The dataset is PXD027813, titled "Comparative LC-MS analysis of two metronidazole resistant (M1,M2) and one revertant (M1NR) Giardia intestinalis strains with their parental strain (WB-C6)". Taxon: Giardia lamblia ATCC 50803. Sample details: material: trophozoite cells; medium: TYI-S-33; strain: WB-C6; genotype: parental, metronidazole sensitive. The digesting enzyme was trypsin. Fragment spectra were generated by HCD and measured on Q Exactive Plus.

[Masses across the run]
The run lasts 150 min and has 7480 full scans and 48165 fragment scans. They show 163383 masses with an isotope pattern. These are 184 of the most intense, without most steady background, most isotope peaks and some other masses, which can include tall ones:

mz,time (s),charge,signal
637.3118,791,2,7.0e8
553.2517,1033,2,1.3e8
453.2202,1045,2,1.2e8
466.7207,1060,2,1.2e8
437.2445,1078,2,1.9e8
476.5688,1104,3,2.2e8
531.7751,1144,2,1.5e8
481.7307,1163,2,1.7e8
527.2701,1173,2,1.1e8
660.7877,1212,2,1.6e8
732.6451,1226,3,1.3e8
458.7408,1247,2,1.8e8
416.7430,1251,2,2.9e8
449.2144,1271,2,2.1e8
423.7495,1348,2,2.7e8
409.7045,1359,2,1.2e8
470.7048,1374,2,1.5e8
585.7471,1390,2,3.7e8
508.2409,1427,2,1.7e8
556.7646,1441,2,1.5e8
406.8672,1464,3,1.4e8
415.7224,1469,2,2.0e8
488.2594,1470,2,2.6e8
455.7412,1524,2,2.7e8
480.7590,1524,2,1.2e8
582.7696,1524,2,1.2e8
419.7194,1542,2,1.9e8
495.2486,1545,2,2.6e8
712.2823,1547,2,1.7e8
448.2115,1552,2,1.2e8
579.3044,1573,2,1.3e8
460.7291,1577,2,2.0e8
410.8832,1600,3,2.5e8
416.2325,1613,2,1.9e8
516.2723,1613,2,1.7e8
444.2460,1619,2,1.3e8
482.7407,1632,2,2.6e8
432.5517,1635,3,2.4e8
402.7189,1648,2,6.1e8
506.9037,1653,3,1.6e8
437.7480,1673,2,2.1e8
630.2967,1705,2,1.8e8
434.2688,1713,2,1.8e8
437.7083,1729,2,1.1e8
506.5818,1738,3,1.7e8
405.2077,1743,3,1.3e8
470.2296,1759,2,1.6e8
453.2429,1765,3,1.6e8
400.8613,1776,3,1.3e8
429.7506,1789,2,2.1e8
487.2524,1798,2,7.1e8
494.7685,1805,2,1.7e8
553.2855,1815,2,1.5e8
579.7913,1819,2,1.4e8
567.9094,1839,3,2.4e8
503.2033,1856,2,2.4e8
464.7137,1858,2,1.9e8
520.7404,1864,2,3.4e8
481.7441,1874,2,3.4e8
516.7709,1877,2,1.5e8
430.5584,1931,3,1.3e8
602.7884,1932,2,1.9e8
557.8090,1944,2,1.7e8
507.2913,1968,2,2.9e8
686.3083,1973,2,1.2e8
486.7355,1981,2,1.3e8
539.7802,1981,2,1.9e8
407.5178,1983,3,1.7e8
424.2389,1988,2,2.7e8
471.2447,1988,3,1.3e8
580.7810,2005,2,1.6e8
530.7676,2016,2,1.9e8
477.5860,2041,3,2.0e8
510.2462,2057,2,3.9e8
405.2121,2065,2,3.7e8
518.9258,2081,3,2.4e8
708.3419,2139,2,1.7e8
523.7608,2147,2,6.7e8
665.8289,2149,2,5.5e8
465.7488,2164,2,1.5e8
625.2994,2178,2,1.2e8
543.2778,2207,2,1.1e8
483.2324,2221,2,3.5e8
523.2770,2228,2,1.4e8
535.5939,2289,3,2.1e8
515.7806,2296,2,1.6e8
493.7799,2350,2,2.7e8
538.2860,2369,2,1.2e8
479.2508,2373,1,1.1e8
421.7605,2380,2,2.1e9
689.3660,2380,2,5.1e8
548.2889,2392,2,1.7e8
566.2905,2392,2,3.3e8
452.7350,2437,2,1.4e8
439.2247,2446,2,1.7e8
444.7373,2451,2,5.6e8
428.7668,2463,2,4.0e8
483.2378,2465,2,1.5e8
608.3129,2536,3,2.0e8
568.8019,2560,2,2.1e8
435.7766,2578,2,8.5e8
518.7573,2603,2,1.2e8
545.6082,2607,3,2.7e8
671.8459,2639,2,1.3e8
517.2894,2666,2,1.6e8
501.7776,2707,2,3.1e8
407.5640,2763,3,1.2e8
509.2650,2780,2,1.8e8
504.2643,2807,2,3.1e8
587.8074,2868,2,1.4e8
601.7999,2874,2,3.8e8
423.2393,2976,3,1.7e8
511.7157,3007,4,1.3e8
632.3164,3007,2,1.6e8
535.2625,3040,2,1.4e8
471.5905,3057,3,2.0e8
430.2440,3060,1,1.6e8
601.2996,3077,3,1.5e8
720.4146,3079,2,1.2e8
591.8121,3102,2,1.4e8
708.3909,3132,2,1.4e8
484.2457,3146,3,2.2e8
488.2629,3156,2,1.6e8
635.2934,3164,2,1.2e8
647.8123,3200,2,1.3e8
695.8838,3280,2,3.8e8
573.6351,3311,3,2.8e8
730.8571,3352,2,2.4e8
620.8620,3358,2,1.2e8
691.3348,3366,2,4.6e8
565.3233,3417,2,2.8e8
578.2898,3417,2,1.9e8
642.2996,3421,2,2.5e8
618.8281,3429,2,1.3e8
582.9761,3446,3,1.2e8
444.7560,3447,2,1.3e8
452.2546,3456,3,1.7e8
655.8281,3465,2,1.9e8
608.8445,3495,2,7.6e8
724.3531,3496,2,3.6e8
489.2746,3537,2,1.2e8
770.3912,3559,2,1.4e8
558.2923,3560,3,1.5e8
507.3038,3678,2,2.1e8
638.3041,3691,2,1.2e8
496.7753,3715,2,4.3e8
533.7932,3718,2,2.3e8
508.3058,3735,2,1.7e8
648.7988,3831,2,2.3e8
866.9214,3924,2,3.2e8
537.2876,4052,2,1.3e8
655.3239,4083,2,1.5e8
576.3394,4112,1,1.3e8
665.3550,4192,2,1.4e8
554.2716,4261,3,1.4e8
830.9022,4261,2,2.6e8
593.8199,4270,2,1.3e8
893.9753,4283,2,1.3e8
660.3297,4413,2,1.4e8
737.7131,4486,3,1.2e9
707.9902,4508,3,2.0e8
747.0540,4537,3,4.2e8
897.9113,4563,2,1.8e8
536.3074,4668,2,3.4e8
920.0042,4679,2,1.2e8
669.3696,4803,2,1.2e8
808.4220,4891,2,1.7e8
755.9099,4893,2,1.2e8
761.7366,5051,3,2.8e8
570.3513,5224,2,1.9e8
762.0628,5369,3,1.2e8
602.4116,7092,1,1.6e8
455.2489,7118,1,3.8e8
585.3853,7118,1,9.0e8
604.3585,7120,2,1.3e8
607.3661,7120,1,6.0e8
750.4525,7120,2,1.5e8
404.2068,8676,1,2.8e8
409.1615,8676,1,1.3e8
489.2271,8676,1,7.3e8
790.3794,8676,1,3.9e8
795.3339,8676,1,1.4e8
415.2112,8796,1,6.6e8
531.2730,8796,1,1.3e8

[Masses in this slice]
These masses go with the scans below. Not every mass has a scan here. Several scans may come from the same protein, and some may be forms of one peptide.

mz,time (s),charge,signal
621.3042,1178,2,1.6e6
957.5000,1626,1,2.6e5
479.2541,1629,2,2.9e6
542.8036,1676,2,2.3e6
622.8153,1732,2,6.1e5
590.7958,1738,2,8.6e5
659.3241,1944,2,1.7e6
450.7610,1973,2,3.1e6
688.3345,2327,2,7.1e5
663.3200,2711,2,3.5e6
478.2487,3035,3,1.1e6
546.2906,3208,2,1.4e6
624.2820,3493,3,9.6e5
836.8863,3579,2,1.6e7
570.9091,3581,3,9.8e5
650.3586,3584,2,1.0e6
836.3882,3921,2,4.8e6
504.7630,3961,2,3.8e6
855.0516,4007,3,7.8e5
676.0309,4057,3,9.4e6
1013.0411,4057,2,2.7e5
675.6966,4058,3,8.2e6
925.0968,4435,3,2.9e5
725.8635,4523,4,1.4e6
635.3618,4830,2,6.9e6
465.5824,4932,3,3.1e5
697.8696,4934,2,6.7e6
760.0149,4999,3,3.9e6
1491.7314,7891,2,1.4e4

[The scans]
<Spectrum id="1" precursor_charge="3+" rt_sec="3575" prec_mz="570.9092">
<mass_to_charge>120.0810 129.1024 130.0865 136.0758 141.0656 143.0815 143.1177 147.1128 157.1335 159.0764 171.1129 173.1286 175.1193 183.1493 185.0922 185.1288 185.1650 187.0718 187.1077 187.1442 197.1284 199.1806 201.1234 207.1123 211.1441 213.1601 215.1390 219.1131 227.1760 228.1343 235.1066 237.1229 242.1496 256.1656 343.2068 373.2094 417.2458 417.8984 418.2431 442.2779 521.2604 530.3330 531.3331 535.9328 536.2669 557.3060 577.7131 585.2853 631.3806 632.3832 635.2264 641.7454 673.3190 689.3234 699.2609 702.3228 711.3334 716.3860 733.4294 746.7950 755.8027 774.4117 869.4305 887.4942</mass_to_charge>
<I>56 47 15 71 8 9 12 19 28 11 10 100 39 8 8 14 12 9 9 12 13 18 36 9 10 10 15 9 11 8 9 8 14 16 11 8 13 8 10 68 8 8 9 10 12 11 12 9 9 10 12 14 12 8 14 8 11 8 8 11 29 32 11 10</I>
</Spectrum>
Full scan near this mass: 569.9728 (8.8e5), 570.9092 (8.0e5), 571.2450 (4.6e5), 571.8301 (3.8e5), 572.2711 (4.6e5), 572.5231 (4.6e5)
Putative peptide: SILDADEQEDDPVAR and a calcium ion in place of two protons (+37.947 Da), position not fixed by the fragments
ID confidence: uncertain, 40%
Protein: Uncharacterized protein (GL50803_008528, A8BKM6), if the peptide is right
What each peak is: a2 (173.1286); y1 (175.1193); b2 (201.1234); y4 (442.2779); y5 (557.3060); y11(2+) (641.7454); y12(2+) (699.2609); y13-H2O(2+) (746.7950); y13(2+) (755.8027)

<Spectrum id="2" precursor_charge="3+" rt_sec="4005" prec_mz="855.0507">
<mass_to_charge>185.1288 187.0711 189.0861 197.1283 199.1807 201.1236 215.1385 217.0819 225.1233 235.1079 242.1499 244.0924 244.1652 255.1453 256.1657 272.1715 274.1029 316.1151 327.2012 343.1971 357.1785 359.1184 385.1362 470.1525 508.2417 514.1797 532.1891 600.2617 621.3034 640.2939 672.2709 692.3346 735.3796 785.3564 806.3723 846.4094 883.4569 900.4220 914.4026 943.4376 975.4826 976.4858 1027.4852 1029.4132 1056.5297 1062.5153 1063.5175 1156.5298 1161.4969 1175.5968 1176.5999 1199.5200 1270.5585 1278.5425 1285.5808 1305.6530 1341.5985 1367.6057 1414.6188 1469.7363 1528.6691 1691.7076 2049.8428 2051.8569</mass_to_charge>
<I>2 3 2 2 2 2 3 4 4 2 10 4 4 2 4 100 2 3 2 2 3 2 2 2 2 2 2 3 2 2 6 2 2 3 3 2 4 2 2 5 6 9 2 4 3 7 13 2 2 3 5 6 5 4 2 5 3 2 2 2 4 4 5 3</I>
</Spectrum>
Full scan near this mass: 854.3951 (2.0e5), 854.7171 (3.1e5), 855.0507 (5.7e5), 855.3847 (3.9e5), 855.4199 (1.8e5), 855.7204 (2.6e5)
Putative peptide: LQDNEYNEEELEIHNAYADPR with an M+1 precursor
ID confidence: secure, 98%
Protein: Kinase, NEK (GL50803_0013981, A8BW28)
What each peak is: internal AD (187.0711); b2-NH3 (225.1233); internal AY (235.1079); b2 (242.1499); internal QD (244.0924); y2-NH3 (255.1453); y2 (272.1715); b3 (357.1785); internal DNE (359.1184); b5 (600.2617); y5 (621.3034); y6 (692.3346); y7 (806.3723); y15(2+) (900.4220); y8 (943.4376); y9 (1056.5297)

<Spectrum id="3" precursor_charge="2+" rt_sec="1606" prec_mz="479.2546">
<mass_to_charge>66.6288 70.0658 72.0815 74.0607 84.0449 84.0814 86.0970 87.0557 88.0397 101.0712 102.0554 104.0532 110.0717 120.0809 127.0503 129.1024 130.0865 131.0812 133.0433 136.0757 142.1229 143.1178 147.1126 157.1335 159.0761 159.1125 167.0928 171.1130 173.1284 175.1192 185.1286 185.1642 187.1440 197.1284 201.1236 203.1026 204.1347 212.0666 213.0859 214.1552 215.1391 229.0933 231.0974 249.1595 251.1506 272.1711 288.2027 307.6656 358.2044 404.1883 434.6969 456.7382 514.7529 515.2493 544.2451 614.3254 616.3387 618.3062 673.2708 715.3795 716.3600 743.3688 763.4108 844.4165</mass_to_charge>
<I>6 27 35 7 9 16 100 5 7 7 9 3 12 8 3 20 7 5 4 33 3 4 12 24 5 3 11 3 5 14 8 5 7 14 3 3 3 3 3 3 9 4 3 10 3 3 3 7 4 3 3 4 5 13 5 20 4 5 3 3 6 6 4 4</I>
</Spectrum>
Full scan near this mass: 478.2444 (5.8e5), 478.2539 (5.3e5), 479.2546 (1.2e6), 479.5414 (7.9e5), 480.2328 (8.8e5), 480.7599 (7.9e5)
Putative peptide: ITEPINDR
ID confidence: secure, 98%
Protein: Kinase, NEK (GL50803_0013981, A8BW28)
What each peak is: Imm-P (70.0658); Imm-T (74.0607); Imm-E-H2O (84.0449); Imm-L/I (86.0970); Imm-N (87.0557); Imm-D (88.0397); Imm-E (102.0554); y1 (175.1192); a2 (187.1440); b2-H2O (197.1284); b2 (215.1391); y5(2+) (307.6656); y3 (404.1883); y5 (614.3254); y6 (743.3688); y7 (844.4165)

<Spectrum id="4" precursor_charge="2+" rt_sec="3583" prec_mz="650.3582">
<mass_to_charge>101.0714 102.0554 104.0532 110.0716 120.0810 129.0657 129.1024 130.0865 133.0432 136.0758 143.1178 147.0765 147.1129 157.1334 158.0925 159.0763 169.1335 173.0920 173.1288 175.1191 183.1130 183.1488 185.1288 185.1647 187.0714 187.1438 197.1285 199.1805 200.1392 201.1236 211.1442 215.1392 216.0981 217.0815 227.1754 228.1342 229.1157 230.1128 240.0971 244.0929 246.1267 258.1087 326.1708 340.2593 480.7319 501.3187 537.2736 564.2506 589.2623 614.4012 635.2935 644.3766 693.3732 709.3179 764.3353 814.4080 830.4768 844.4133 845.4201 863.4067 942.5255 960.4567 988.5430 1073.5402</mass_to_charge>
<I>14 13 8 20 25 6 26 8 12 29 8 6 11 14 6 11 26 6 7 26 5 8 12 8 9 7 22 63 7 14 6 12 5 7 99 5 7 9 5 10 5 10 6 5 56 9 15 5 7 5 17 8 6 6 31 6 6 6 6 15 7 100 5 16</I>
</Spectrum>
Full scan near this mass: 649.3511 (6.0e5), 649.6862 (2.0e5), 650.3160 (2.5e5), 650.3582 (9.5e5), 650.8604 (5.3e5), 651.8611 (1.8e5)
Putative peptide: ILLPVEAC[Carbamidomethyl]QTR
ID confidence: secure, 99%
Protein: Kinase, NEK (GL50803_0013981, A8BW28)
What each peak is: Imm-Q (101.0714); Imm-E (102.0554); Imm-C(cam) (133.0432); y1-NH3 (158.0925); internal PV-CO (169.1335); y1 (175.1191); internal LP-CO (183.1488); internal PV (197.1285); a2 (199.1805); internal LP (211.1442); b2 (227.1754); internal QT (230.1128); internal PVE (326.1708); b3 (340.2593); y8(2+) (480.7319); y9(2+) (537.2736); y4 (564.2506); y5 (635.2935); y6 (764.3353); y7 (863.4067); y8 (960.4567); y9 (1073.5402)

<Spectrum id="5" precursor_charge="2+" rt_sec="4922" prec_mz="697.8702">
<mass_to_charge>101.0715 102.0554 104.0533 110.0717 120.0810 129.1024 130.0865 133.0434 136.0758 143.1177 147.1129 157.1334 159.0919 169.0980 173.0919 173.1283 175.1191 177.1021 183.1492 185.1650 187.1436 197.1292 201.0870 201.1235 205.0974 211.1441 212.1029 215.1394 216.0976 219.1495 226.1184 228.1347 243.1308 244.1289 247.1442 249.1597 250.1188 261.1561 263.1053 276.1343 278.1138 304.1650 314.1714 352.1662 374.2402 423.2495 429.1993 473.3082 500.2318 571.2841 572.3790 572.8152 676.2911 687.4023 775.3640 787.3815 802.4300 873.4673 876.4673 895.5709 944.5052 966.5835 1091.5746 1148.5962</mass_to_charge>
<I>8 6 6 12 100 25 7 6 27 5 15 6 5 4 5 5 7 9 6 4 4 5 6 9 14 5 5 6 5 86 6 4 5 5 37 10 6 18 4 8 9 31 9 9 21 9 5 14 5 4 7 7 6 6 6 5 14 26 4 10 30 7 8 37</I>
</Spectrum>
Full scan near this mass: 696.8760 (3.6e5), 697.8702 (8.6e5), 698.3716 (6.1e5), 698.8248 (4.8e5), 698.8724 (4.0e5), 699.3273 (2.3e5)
Putative peptide: VFGFAADDVVLNK
ID confidence: secure, 99%
Protein: Uncharacterized protein (GL50803_008528, A8BKM6)
What each peak is: Imm-F (120.0810); y1-H2O (129.1024); y1-NH3 (130.0865); y1 (147.1129); internal FG-CO (177.1021); internal FG (205.0974); a2 (219.1495); internal LN (228.1347); y2-NH3 (244.1289); b2 (247.1442); y2 (261.1561); internal GFA (276.1343); b3 (304.1650); internal DVV (314.1714); internal FGF (352.1662); y3 (374.2402); internal DDVV (429.1993); y4 (473.3082); y5 (572.3790); y6 (687.4023); y7 (802.4300); y8 (873.4673); y9 (944.5052); y10 (1091.5746); y11 (1148.5962)

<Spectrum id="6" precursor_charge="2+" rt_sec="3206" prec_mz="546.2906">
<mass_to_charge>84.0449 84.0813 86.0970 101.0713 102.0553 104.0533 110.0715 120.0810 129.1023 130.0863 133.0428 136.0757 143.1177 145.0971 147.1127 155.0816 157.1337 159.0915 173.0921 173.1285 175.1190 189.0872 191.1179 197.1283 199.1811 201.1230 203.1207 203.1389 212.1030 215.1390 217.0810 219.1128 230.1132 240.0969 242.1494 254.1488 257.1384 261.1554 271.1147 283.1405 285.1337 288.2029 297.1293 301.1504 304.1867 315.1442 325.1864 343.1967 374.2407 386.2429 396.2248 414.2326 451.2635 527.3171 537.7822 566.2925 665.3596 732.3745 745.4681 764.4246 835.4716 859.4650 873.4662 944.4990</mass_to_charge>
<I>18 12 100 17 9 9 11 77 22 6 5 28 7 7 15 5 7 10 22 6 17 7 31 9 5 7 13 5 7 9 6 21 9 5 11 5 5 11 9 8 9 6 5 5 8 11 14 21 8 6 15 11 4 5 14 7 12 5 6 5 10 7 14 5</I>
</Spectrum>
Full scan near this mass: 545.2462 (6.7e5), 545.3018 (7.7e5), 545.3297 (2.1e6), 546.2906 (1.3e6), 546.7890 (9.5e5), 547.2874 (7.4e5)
Compared with scan 5, this peptide measures about 303.16 Da lighter. The peaks in common include scan 5's y1, y2, y3, y8 and y9.
Putative peptide: FAADDVVLNK
ID confidence: favoured, 80%
Protein: Uncharacterized protein (GL50803_008528, A8BKM6), if the peptide is right
What each peak is: Imm-K-NH3 (84.0813); Imm-L/I (86.0970); Imm-F (120.0810); y1-H2O (129.1023); y1-NH3 (130.0863); y1 (147.1127); a2 (191.1179); b2 (219.1128); y2 (261.1554); y3 (374.2407); precursor-NH3(2+) (537.7822); y8 (873.4662); y9 (944.4990)

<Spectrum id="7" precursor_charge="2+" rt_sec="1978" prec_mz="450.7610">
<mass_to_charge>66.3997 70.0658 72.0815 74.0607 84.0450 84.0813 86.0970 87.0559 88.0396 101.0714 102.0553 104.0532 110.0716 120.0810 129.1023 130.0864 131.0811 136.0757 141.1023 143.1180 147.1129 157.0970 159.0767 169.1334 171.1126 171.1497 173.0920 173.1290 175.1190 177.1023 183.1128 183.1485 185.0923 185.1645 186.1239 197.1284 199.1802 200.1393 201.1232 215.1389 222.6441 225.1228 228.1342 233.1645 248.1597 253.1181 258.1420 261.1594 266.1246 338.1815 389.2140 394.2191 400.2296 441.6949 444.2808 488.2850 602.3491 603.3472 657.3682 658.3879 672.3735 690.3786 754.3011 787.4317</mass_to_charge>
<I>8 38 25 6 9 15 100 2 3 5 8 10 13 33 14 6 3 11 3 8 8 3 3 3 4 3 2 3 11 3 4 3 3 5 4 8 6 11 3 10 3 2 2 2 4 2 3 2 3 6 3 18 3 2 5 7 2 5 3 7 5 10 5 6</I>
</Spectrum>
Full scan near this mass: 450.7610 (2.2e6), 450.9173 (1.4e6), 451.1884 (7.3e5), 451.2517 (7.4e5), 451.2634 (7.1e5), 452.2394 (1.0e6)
Putative peptide: IPSSEVIR
ID confidence: favoured, 75%
Other candidates: ELGLVNQK, outside chance, 5%
Another sequence also explains some of the peaks.
Protein: Kinase, NEK (GL50803_0013981, A8BW28), if the peptide is right
What each peak is, assuming the first: Imm-P (70.0658); Imm-V (72.0815); Imm-E-H2O (84.0450); Imm-L/I (86.0970); Imm-E (102.0553); internal PS-CO (157.0970); y1 (175.1190); a2 (183.1485); internal PS (185.0923); y7(2+) (394.2191); y5 (603.3472); y6-H2O (672.3735); y6 (690.3786); y7 (787.4317)

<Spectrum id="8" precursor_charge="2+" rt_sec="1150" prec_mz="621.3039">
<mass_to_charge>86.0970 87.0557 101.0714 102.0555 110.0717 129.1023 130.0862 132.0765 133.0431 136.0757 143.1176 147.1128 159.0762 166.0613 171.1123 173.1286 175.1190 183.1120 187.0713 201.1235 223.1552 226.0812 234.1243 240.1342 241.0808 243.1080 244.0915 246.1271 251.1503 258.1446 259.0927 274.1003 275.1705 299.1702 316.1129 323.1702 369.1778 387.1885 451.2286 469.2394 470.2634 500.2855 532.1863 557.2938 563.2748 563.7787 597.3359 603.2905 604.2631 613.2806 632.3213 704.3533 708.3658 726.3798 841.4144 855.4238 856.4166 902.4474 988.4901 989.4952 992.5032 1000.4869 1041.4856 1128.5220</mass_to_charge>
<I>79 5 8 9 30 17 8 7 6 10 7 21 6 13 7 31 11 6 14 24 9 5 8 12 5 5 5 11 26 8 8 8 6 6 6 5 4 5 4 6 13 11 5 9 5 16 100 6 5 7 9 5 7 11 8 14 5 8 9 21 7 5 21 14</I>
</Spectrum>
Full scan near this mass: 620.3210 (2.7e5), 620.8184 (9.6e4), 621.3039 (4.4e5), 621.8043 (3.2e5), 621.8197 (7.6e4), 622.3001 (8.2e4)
Putative peptide: LSGEEEPPQQK
ID confidence: secure, 99%
Protein: RING-type E3 ubiquitin transferase (GL50803_004044, A8BMA9)
What each peak is: Imm-L/I (86.0970); Imm-Q (101.0714); Imm-E (102.0555); y1-H2O (129.1023); y1-NH3 (130.0862); y1 (147.1128); internal GE-CO (159.0762); a2 (173.1286); b2-H2O (183.1120); internal GE (187.0713); b2 (201.1235); b3-H2O (240.1342); internal EE-H2O (241.0808); b3 (258.1446); internal EE (259.0927); y2 (275.1705); y5(2+) (299.1702); internal GEE (316.1129); internal PPQ (323.1702); b4-H2O (369.1778); b4 (387.1885); internal PPQQ (451.2286); y4 (500.2855); y5 (597.3359); y6-H2O (708.3658); y6 (726.3798); y7 (855.4238); y9 (1041.4856); y10 (1128.5220)

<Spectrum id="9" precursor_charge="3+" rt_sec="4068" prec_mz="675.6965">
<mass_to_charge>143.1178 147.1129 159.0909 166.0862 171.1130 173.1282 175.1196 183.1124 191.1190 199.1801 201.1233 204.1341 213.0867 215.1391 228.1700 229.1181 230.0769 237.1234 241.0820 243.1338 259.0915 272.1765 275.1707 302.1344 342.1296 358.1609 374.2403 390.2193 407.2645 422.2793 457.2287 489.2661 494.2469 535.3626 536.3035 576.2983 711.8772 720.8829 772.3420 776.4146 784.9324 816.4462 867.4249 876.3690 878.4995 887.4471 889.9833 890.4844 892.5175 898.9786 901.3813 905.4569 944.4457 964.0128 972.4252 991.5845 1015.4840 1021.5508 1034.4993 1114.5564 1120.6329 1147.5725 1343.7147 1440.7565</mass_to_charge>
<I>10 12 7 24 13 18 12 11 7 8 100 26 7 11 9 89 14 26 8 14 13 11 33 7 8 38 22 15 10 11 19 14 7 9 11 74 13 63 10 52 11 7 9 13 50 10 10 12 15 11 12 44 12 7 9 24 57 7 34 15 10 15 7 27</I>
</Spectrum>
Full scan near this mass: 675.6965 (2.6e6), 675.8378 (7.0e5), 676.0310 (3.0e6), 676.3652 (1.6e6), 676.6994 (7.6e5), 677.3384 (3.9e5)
Putative peptide: VEEVKPPVIEETVSDVAGK
ID confidence: secure, 99%
Protein: Uncharacterized protein (GL50803_008528, A8BKM6)
What each peak is: internal VA-CO (143.1178); y1 (147.1129); internal VA (171.1130); a2 (201.1233); y2 (204.1341); internal IE-CO (215.1391); internal VK (228.1700); b2 (229.1181); internal EE-H2O (241.0820); internal IE (243.1338); internal EE (259.0915); y3 (275.1707); internal VSD (302.1344); b3 (358.1609); y4 (374.2403); b7(2+) (390.2193); internal PPVI (407.2645); internal VKPP (422.2793); b4 (457.2287); y5 (489.2661); internal PPVIE (536.3035); y6 (576.2983); y14-H2O(2+) (711.8772); y14(2+) (720.8829); y8 (776.4146); y15(2+) (784.9324); b8 (878.4995); y9-H2O (887.4471); y17-H2O(2+) (889.9833); y17-H2O(2+) isotope (890.4844); y17(2+) (898.9786); y9 (905.4569); b9 (991.5845); y10 (1034.4993); b10 (1120.6329); y13 (1343.7147); y14 (1440.7565)

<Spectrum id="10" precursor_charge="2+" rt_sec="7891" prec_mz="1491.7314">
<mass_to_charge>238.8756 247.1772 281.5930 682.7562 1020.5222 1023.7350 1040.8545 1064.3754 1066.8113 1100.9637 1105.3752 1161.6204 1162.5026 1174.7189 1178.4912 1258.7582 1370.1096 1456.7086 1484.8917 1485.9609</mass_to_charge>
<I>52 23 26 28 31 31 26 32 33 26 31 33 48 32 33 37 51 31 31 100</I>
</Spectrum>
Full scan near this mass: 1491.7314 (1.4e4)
Putative peptide: unidentified

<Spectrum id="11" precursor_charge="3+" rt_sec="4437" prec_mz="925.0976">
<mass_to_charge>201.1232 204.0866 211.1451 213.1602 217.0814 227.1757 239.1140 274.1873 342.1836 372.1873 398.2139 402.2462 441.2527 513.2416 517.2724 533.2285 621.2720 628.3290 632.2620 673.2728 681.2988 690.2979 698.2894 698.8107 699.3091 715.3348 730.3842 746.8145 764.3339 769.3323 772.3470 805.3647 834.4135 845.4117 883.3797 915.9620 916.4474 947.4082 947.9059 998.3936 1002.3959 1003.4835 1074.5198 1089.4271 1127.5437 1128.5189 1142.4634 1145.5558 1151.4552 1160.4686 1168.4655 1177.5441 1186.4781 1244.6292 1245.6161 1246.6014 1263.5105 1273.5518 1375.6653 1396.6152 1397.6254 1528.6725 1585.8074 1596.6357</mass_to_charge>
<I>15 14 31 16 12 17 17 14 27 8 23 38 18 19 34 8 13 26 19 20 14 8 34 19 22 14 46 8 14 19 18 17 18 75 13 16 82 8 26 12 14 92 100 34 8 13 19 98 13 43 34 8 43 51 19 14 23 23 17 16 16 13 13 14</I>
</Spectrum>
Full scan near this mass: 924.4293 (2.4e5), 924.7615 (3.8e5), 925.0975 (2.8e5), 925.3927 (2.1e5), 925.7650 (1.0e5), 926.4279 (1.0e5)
Putative peptide: THNDMVANDSTPLMVAASADNVDQVR with an M+2 precursor
ID confidence: secure, 99%
Protein: Kinase, NEK (GL50803_0013981, A8BW28)
What each peak is: internal PL (211.1451); b2 (239.1140); y2 (274.1873); internal PLM (342.1836); y3 (402.2462); internal PLMV (441.2527); y4 (517.2724); b13-NH3(2+) (690.2979); b6 (698.2894); b13(2+) (698.8107); b13(2+) isotope (699.3091); y6 (730.3842); b14(2+) (764.3339); b7 (769.3323); y7 (845.4117); b8 (883.3797); y8 (916.4474); b9 (998.3936); y9 (1003.4835); y10 (1074.5198); y11-H2O (1127.5437); y11-NH3 (1128.5189); y11 (1145.5558); b11-H2O (1168.4655); b11 (1186.4781); y12 (1244.6292); y13 (1375.6653); b13 (1396.6152); b13 isotope (1397.6254); y15 (1585.8074)

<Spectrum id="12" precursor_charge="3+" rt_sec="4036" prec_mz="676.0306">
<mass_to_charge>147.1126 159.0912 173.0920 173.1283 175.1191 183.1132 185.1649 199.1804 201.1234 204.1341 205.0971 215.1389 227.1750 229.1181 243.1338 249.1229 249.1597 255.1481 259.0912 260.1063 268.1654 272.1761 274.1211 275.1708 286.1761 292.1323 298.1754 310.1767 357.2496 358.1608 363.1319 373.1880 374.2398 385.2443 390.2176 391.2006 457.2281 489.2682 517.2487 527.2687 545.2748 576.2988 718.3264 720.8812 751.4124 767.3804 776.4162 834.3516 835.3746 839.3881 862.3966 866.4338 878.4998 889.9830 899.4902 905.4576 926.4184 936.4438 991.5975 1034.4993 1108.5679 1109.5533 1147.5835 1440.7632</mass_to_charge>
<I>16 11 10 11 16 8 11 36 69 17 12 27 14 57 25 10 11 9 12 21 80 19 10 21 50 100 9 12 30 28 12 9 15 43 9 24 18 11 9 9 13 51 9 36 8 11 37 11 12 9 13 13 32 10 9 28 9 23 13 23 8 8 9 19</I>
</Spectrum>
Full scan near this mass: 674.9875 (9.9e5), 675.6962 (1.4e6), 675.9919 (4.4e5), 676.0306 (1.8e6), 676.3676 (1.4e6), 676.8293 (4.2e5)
Putative peptide: VEEVKPPVIEETVSDVAGK with an M+1 precursor
ID confidence: secure, 99%
Protein: Uncharacterized protein (GL50803_008528, A8BKM6)
What each peak is: y1 (147.1126); a2 (201.1234); y2 (204.1341); b2 (229.1181); y3 (275.1708); b3 (358.1608); y4 (374.2398); b7(2+) (390.2176); b4 (457.2281); y5 (489.2682); y6 (576.2988); y14(2+) (720.8812); y8 (776.4162); b8 (878.4998); y17-H2O(2+) (889.9830); y9 (905.4576); y10 (1034.4993); y11 (1147.5835); y14 (1440.7632)

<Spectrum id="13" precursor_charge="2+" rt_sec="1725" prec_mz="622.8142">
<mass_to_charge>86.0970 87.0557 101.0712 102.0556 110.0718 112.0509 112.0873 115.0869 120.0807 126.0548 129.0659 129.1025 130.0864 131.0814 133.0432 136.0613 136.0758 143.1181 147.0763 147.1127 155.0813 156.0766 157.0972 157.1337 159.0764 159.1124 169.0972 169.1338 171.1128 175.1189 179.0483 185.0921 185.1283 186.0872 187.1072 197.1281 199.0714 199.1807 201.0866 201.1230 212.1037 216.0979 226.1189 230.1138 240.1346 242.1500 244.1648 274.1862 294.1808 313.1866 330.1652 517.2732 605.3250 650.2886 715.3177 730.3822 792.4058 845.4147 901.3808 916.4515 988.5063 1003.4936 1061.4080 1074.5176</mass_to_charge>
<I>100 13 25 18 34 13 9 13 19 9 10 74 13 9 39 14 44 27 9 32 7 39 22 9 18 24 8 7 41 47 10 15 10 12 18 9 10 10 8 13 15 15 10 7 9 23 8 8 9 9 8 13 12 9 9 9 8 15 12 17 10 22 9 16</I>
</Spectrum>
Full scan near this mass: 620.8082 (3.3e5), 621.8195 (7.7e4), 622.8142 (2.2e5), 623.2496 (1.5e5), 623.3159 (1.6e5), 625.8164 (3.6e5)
Putative peptide: VAASADNVDQVR
ID confidence: secure, 99%
Protein: Kinase, NEK (GL50803_0013981, A8BW28)
What each peak is: Imm-N (87.0557); Imm-Q (101.0712); Imm-R-NH3 (112.0873); a2 (143.1181); b2 (171.1128); y1 (175.1189); internal AAS-H2O (212.1037); internal AAS (230.1138); b3 (242.1500); y2 (274.1862); y4 (517.2732); y6 (730.3822); y7 (845.4147); y8 (916.4515); y9 (1003.4936); y10 (1074.5176)

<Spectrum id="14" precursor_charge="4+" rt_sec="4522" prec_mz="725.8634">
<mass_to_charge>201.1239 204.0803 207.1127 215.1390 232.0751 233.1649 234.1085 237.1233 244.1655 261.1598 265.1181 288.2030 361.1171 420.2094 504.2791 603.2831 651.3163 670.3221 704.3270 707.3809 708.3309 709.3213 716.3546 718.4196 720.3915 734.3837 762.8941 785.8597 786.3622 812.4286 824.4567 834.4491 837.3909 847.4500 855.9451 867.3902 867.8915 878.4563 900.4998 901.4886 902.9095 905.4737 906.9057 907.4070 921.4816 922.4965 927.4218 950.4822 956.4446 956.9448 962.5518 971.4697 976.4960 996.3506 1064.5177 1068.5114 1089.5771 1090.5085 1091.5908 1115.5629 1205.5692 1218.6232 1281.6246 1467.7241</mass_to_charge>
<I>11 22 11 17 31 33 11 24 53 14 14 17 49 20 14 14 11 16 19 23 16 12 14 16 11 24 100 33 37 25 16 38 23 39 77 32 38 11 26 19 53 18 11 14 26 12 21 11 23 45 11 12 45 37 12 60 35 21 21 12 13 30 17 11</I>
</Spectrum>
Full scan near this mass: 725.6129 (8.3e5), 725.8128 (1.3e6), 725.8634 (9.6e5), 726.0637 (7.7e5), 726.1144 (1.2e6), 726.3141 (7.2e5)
Putative peptide: GMN[Deamidated]GPVIAADYVSVGGGYVEKPEHNLPK with an M+1 precursor
ID confidence: probable, 90%
Protein: Uncharacterized protein (GL50803_008528, A8BKM6)
What each peak is: y2 (244.1655); b4 (361.1171); b7 (670.3221); y13(2+) (734.3837); y14(2+) (762.8941); y15(2+) (812.4286); y7 (834.4491); y16(2+) (855.9451); y17(2+) (905.4737); b10 (927.4218); y8 (962.5518); y9 (1091.5908); y21(2+) (1115.5629)

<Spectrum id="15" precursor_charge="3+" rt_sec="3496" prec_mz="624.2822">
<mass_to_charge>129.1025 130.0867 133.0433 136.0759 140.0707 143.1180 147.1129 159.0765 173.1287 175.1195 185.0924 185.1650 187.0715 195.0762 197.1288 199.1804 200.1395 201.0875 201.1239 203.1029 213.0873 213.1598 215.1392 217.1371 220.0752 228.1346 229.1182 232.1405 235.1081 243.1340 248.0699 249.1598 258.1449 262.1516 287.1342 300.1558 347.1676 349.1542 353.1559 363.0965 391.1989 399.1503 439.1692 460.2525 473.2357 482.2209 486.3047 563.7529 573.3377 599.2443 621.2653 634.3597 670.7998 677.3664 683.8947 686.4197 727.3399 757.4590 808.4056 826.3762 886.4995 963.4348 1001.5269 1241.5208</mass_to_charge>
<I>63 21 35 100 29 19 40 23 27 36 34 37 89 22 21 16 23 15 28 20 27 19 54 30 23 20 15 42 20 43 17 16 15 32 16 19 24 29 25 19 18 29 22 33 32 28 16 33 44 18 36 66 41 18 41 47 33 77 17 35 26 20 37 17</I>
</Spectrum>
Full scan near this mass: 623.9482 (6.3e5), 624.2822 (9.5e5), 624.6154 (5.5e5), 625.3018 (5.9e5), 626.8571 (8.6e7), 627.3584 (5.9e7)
Putative peptide: ETGELVDYHNIC[Carbamidomethyl]YEK with an M+1 precursor
ID confidence: secure, 99%
Protein: Kinase, NEK (GL50803_0013981, A8BW28)
What each peak is: y1-H2O (129.1025); y1-NH3 (130.0867); Imm-C(cam) (133.0433); Imm-Y (136.0759); y1 (147.1129); a2 (203.1029); b2-H2O (213.0873); y2-H2O (258.1449); internal GEL (300.1558); b4-H2O (399.1503); y7(2+) (482.2209); y8(2+) (563.7529); y4 (599.2443); y9(2+) (621.2653); y10(2+) (670.7998); y11(2+) (727.3399); y6 (826.3762); y7 (963.4348); y9 (1241.5208)

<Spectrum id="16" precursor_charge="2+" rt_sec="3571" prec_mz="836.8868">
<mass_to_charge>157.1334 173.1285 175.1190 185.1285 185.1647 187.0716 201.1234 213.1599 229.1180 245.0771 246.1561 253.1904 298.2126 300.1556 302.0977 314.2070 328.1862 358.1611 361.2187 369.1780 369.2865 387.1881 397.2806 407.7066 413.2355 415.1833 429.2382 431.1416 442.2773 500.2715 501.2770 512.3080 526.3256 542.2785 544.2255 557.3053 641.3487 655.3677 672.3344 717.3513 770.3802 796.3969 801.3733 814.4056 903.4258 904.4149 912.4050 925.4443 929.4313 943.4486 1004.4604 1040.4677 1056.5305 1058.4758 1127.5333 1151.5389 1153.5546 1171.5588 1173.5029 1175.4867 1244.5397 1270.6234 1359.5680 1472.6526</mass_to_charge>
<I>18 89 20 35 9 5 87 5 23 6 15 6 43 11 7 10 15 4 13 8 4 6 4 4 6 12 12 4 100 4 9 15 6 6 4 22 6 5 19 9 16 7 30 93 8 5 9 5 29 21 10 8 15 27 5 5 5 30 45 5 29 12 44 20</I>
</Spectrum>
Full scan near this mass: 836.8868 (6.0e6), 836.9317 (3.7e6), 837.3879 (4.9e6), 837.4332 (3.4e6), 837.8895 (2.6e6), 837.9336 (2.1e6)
Putative peptide: SILDADEQEDDPVAR
ID confidence: secure, 99%
Protein: Uncharacterized protein (GL50803_008528, A8BKM6)
What each peak is: a2 (173.1285); y1 (175.1190); internal DA (187.0716); b2 (201.1234); internal LD (229.1180); internal DE (245.0771); y2 (246.1561); internal LDA (300.1556); internal DAD (302.0977); b3 (314.2070); internal LDAD (415.1833); b4 (429.2382); internal DADE (431.1416); y4 (442.2773); b5 (500.2715); y5 (557.3053); y6 (672.3344); y7 (801.3733); y8-NH3 (912.4050); y8 (929.4313); y9-H2O (1040.4677); y9 (1058.4758); y10 (1173.5029); y11 (1244.5397); y12 (1359.5680); y13 (1472.6526)

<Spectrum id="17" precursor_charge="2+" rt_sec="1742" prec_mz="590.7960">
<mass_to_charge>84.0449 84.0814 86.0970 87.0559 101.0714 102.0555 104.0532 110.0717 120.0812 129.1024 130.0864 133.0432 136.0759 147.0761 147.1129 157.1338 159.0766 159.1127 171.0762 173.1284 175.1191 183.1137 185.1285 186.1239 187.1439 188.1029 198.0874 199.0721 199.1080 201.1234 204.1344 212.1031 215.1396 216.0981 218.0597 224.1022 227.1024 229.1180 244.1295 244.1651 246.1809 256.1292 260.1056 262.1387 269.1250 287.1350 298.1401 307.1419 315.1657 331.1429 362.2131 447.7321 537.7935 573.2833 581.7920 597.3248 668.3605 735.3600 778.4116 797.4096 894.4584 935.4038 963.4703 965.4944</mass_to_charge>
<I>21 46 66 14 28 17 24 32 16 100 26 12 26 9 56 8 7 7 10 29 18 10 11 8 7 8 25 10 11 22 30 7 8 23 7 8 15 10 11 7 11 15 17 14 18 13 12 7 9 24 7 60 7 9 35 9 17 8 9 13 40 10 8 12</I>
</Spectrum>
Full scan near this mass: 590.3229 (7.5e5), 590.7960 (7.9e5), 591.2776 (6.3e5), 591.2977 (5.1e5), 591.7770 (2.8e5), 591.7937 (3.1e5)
Putative peptide: QSAPEASYTVK
ID confidence: secure, 99%
Protein: Uncharacterized protein (GL50803_008528, A8BKM6)
What each peak is: Imm-E-H2O (84.0449); Imm-K-NH3 (84.0814); a1 (101.0714); Imm-E (102.0555); y1-H2O (129.1024); y1-NH3 (130.0864); Imm-Y (136.0759); y1 (147.1129); a2 (188.1029); b2-H2O (198.0874); b2-NH3 (199.0721); b2 (216.0981); y2 (246.1809); internal SAP (256.1292); b3-H2O (269.1250); b3 (287.1350); internal APE (298.1401); y8(2+) (447.7321); precursor-H2O(2+) (581.7920); y5 (597.3248); y6 (668.3605); y7 (797.4096); y8 (894.4584); b9 (935.4038); y9 (965.4944)

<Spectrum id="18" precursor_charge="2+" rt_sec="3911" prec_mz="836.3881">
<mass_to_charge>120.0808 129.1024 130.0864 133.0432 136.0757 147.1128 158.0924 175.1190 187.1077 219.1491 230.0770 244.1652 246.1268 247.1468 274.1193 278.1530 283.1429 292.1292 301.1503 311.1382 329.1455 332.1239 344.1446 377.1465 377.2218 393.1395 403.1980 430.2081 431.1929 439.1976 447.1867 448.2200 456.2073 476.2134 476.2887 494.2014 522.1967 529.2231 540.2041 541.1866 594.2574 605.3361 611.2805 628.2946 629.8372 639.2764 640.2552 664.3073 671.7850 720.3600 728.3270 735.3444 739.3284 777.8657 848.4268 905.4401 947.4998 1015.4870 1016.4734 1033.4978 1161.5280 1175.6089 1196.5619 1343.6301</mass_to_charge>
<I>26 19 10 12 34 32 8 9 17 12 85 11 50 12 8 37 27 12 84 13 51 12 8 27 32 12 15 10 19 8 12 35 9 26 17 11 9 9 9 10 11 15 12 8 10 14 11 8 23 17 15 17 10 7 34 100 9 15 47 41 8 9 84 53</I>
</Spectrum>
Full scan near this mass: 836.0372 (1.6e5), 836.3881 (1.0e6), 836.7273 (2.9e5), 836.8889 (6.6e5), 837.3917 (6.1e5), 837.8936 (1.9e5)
Putative peptide: GGDVFYQGQDEVVMK
ID confidence: secure, 99%
Protein: Uncharacterized protein (GL50803_008528, A8BKM6)
What each peak is: Imm-F (120.0808); y1-H2O (129.1024); y1-NH3 (130.0864); Imm-Y (136.0757); y1 (147.1128); b3 (230.0770); y2 (278.1530); internal YQ (292.1292); a4 (301.1503); b4-H2O (311.1382); b4 (329.1455); internal DEV (344.1446); y3 (377.2218); internal FYQ (439.1976); a5 (448.2200); b5 (476.2134); y4 (476.2887); y5 (605.3361); a6 (611.2805); b6 (639.2764); y6 (720.3600); y8 (905.4401); y9-H2O (1015.4870); y9-NH3 (1016.4734); y9 (1033.4978); y10 (1196.5619); y11 (1343.6301)

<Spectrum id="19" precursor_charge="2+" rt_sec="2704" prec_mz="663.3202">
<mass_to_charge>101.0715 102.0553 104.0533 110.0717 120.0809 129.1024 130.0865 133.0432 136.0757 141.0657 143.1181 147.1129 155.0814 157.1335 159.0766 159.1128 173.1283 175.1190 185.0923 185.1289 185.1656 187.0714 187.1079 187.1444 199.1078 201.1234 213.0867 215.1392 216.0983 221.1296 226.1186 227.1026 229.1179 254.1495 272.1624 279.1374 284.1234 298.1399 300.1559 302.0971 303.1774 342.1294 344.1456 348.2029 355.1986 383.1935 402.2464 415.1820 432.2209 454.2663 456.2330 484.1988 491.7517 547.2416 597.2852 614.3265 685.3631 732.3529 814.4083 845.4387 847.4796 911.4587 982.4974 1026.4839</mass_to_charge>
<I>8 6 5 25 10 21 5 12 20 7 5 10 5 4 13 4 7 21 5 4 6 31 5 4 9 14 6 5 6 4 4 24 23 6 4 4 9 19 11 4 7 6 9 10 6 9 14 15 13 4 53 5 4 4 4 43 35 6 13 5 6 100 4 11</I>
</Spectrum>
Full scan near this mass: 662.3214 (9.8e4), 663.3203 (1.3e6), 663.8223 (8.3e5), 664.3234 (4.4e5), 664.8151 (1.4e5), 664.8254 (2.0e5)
Putative peptide: ADLDPEAPDVQR
ID confidence: secure, 99%
Protein: Kinase, NEK (GL50803_0013981, A8BW28)
What each peak is: Imm-Q (101.0715); Imm-E (102.0553); a2 (159.0766); y1 (175.1190); internal DP-CO (185.0923); b2 (187.0714); internal PE-CO (199.1078); internal DL-CO (201.1234); internal DP (213.0867); internal PE (227.1026); internal DL (229.1179); a3 (272.1624); internal APD (284.1234); internal PEA (298.1399); b3 (300.1559); y2 (303.1774); internal DPE (342.1294); internal DLD (344.1456); internal APDV (383.1935); y3 (402.2464); b4 (415.1820); y8(2+) (456.2330); y5 (614.3265); y6 (685.3631); y7 (814.4083); y8 (911.4587); y9 (1026.4839)

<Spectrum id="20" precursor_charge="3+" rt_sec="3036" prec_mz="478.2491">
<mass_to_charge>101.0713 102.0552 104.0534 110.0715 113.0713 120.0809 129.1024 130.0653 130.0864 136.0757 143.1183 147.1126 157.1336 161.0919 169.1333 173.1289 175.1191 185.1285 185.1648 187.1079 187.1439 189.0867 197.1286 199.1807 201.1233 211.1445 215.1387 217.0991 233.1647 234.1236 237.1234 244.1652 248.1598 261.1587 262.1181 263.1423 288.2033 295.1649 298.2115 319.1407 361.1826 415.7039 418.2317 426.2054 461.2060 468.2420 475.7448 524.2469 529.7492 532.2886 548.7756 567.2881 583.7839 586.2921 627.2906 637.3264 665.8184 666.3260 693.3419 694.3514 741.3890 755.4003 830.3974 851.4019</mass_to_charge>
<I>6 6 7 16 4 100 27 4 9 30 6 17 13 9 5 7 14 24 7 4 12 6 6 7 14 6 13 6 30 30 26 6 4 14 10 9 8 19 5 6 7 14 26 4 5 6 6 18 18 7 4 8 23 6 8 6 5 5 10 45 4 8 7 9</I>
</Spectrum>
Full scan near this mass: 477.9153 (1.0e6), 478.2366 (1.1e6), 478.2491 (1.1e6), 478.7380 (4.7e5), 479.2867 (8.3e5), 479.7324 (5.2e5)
Putative peptide: FLLPMHGGETTTK with an M+1 precursor
ID confidence: secure, 99%
Protein: Kinase, NEK (GL50803_0013981, A8BW28)
What each peak is: Imm-E (102.0552); Imm-M (104.0534); Imm-H (110.0715); Imm-F (120.0809); y1-H2O (129.1024); y1-NH3 (130.0864); y1 (147.1126); a2 (233.1647); y2 (248.1598); b2 (261.1587); y8(2+) (415.7039); y10(2+) (529.7492); b11-H2O(2+) (583.7839); y11(2+) (586.2921); y7 (693.3419); y7 isotope (694.3514); y8 (830.3974)

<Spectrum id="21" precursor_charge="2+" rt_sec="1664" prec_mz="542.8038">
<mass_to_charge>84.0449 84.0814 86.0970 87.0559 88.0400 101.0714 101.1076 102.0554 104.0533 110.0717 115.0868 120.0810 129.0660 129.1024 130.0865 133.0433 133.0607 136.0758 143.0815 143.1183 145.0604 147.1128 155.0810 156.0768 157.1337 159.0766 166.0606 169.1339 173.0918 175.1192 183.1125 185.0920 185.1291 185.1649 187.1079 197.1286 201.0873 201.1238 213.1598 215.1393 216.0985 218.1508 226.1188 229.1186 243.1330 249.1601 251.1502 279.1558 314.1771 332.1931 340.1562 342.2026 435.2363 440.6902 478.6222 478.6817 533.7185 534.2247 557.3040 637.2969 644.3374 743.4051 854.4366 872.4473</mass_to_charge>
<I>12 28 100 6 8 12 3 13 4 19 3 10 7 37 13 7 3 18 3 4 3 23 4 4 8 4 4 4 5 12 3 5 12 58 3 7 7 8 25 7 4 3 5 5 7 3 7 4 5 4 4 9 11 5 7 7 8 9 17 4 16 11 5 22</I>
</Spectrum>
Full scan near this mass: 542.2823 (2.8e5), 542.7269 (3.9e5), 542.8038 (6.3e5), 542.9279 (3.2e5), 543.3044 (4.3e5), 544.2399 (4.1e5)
Putative peptide: VIEVSPQNAK
ID confidence: secure, 99%
Protein: Uncharacterized protein (GL50803_008528, A8BKM6)
What each peak is: Imm-E-H2O (84.0449); Imm-K-NH3 (84.0814); Imm-L/I (86.0970); Imm-N (87.0559); Imm-Q (101.0714); Imm-K (101.1076); Imm-E (102.0554); y1-H2O (129.1024); y1-NH3 (130.0865); y1 (147.1128); internal SP (185.0920); a2 (185.1649); internal VS (187.1079); y2-NH3 (201.1238); b2 (213.1598); internal IE-CO (215.1393); y2 (218.1508); internal PQ (226.1188); internal EV (229.1186); internal IE (243.1330); y5(2+) (279.1558); y3 (332.1931); b3 (342.2026); y5 (557.3040); y6 (644.3374); y7 (743.4051); y8-H2O (854.4366); y8 (872.4473)

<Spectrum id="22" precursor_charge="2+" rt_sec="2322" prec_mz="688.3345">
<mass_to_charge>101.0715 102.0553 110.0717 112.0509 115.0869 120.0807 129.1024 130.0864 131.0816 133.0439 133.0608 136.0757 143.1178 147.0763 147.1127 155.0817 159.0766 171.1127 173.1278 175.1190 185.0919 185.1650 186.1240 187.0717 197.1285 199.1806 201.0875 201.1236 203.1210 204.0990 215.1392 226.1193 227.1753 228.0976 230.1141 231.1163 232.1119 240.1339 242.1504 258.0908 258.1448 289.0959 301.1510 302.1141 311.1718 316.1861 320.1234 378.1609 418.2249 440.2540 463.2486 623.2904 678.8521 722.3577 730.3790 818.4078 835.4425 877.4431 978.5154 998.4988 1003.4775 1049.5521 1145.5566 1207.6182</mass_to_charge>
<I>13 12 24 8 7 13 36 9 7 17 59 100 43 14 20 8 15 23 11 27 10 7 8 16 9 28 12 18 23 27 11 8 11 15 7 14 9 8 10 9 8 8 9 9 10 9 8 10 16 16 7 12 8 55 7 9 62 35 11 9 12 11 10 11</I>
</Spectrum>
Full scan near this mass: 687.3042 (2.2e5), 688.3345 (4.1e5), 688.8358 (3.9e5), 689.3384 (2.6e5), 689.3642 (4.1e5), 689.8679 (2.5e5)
Putative peptide: MVAASADNVDQVR
ID confidence: outside chance, 35%
Other candidates: KEDAEDEEGLLK, outside chance, 5%
Another sequence also explains some of the peaks.
Protein: Kinase, NEK (GL50803_0013981, A8BW28), if the peptide is right
What each peak is, assuming the first: Imm-Q (101.0715); y1 (175.1190); a2 (203.1210); b2 (231.1163); y6 (730.3790); y9 (1003.4775); y11 (1145.5566)

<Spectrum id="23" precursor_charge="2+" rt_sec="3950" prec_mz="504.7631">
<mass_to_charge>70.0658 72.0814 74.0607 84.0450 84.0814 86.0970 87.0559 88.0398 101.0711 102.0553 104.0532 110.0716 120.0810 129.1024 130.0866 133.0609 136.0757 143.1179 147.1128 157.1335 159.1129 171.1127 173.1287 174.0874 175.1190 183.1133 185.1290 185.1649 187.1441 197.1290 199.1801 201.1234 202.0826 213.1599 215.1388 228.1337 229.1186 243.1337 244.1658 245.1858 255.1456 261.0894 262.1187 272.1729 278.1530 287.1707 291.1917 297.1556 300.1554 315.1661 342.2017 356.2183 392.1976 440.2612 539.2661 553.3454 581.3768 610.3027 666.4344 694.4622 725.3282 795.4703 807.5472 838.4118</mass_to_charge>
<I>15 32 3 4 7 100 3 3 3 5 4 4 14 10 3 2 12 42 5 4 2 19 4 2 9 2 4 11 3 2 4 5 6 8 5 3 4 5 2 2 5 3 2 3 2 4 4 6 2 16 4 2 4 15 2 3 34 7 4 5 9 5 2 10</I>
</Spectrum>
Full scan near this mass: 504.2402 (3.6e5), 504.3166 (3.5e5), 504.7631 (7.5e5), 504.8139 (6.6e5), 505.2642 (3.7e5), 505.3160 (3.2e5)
Putative peptide: AVLDAFNMK
ID confidence: secure, 99%
Protein: Uncharacterized protein (GL50803_008528, A8BKM6)
What each peak is: Imm-V (72.0814); Imm-K-NH3 (84.0814); Imm-L/I (86.0970); Imm-N (87.0559); Imm-D (88.0398); Imm-M (104.0532); Imm-F (120.0810); y1-H2O (129.1024); y1-NH3 (130.0866); a2 (143.1179); y1 (147.1128); b2 (171.1127); internal VL-CO (185.1649); internal LD-CO (201.1234); internal VL (213.1599); internal LD (229.1186); internal FN (262.1187); y2 (278.1530); internal LDA (300.1554); y3 (392.1976); y4 (539.2661); y5 (610.3027); y6 (725.3282); y7 (838.4118)

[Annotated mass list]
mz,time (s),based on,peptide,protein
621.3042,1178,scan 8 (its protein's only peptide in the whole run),LSGEEEPPQQK,RING-type E3 ubiquitin transferase (A8BMA9) (rests on one peptide)
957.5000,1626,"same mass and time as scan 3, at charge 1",ITEPINDR,"Kinase, NEK (A8BW28)"
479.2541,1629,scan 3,ITEPINDR,"Kinase, NEK (A8BW28)"
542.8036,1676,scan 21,VIEVSPQNAK,Uncharacterized protein (A8BKM6)
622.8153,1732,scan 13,VAASADNVDQVR,"Kinase, NEK (A8BW28)"
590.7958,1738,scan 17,QSAPEASYTVK,Uncharacterized protein (A8BKM6)
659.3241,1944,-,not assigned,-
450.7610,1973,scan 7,IPSSEVIR (uncertain),"Kinase, NEK (A8BW28), if the peptide is right"
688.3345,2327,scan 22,MVAASADNVDQVR (only a guess),"Kinase, NEK (A8BW28), if the peptide is right"
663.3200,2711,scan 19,ADLDPEAPDVQR,"Kinase, NEK (A8BW28)"
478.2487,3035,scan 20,FLLPMHGGETTTK with an M+1 precursor,"Kinase, NEK (A8BW28)"
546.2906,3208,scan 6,FAADDVVLNK (uncertain),"Uncharacterized protein (A8BKM6), if the peptide is right"
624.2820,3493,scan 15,ETGELVDYHNIC[Carbamidomethyl]YEK with an M+1 precursor,"Kinase, NEK (A8BW28)"
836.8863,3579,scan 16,SILDADEQEDDPVAR,Uncharacterized protein (A8BKM6)
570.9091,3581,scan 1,SILDADEQEDDPVAR with a calcium ion in place of two protons (+37.947 Da); the site is not settled (only a guess),"Uncharacterized protein (A8BKM6), if the peptide is right"
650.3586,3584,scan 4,ILLPVEAC[Carbamidomethyl]QTR,"Kinase, NEK (A8BW28)"
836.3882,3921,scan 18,GGDVFYQGQDEVVMK,Uncharacterized protein (A8BKM6)
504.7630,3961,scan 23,AVLDAFNMK,Uncharacterized protein (A8BKM6)
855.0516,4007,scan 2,LQDNEYNEEELEIHNAYADPR with an M+1 precursor,"Kinase, NEK (A8BW28)"
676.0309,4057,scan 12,VEEVKPPVIEETVSDVAGK with an M+1 precursor,Uncharacterized protein (A8BKM6)
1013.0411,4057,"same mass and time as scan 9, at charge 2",VEEVKPPVIEETVSDVAGK,Uncharacterized protein (A8BKM6)
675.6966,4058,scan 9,VEEVKPPVIEETVSDVAGK,Uncharacterized protein (A8BKM6)
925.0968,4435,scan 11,THNDMVANDSTPLMVAASADNVDQVR with an M+2 precursor,"Kinase, NEK (A8BW28)"
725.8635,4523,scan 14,GMN[Deamidated]GPVIAADYVSVGGGYVEKPEHNLPK with an M+1 precursor,Uncharacterized protein (A8BKM6)
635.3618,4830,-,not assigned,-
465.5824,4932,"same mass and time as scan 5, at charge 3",VFGFAADDVVLNK,Uncharacterized protein (A8BKM6)
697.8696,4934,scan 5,VFGFAADDVVLNK,Uncharacterized protein (A8BKM6)
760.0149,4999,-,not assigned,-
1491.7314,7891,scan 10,not assigned,-

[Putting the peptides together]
- Scans 2, 3, 4, 11, 13, 15, 19 and 20: 8 peptides of Kinase, NEK (GL50803_0013981, A8BW28). These scans cover residues 31-45, 464-471, 531-542, 657-677, 737-775 and 980-990 of its 1109 residues. Scans 7 and 22 may belong here too.
- Scans 5, 9, 12, 14, 16, 17, 18, 21 and 23: 8 peptides of Uncharacterized protein (GL50803_008528, A8BKM6). These scans cover residues 47-55, 126-153, 214-223, 277-289, 302-316, 387-405, 416-426 and 428-442 of its 528 residues. Scans 1 and 6 may belong here too.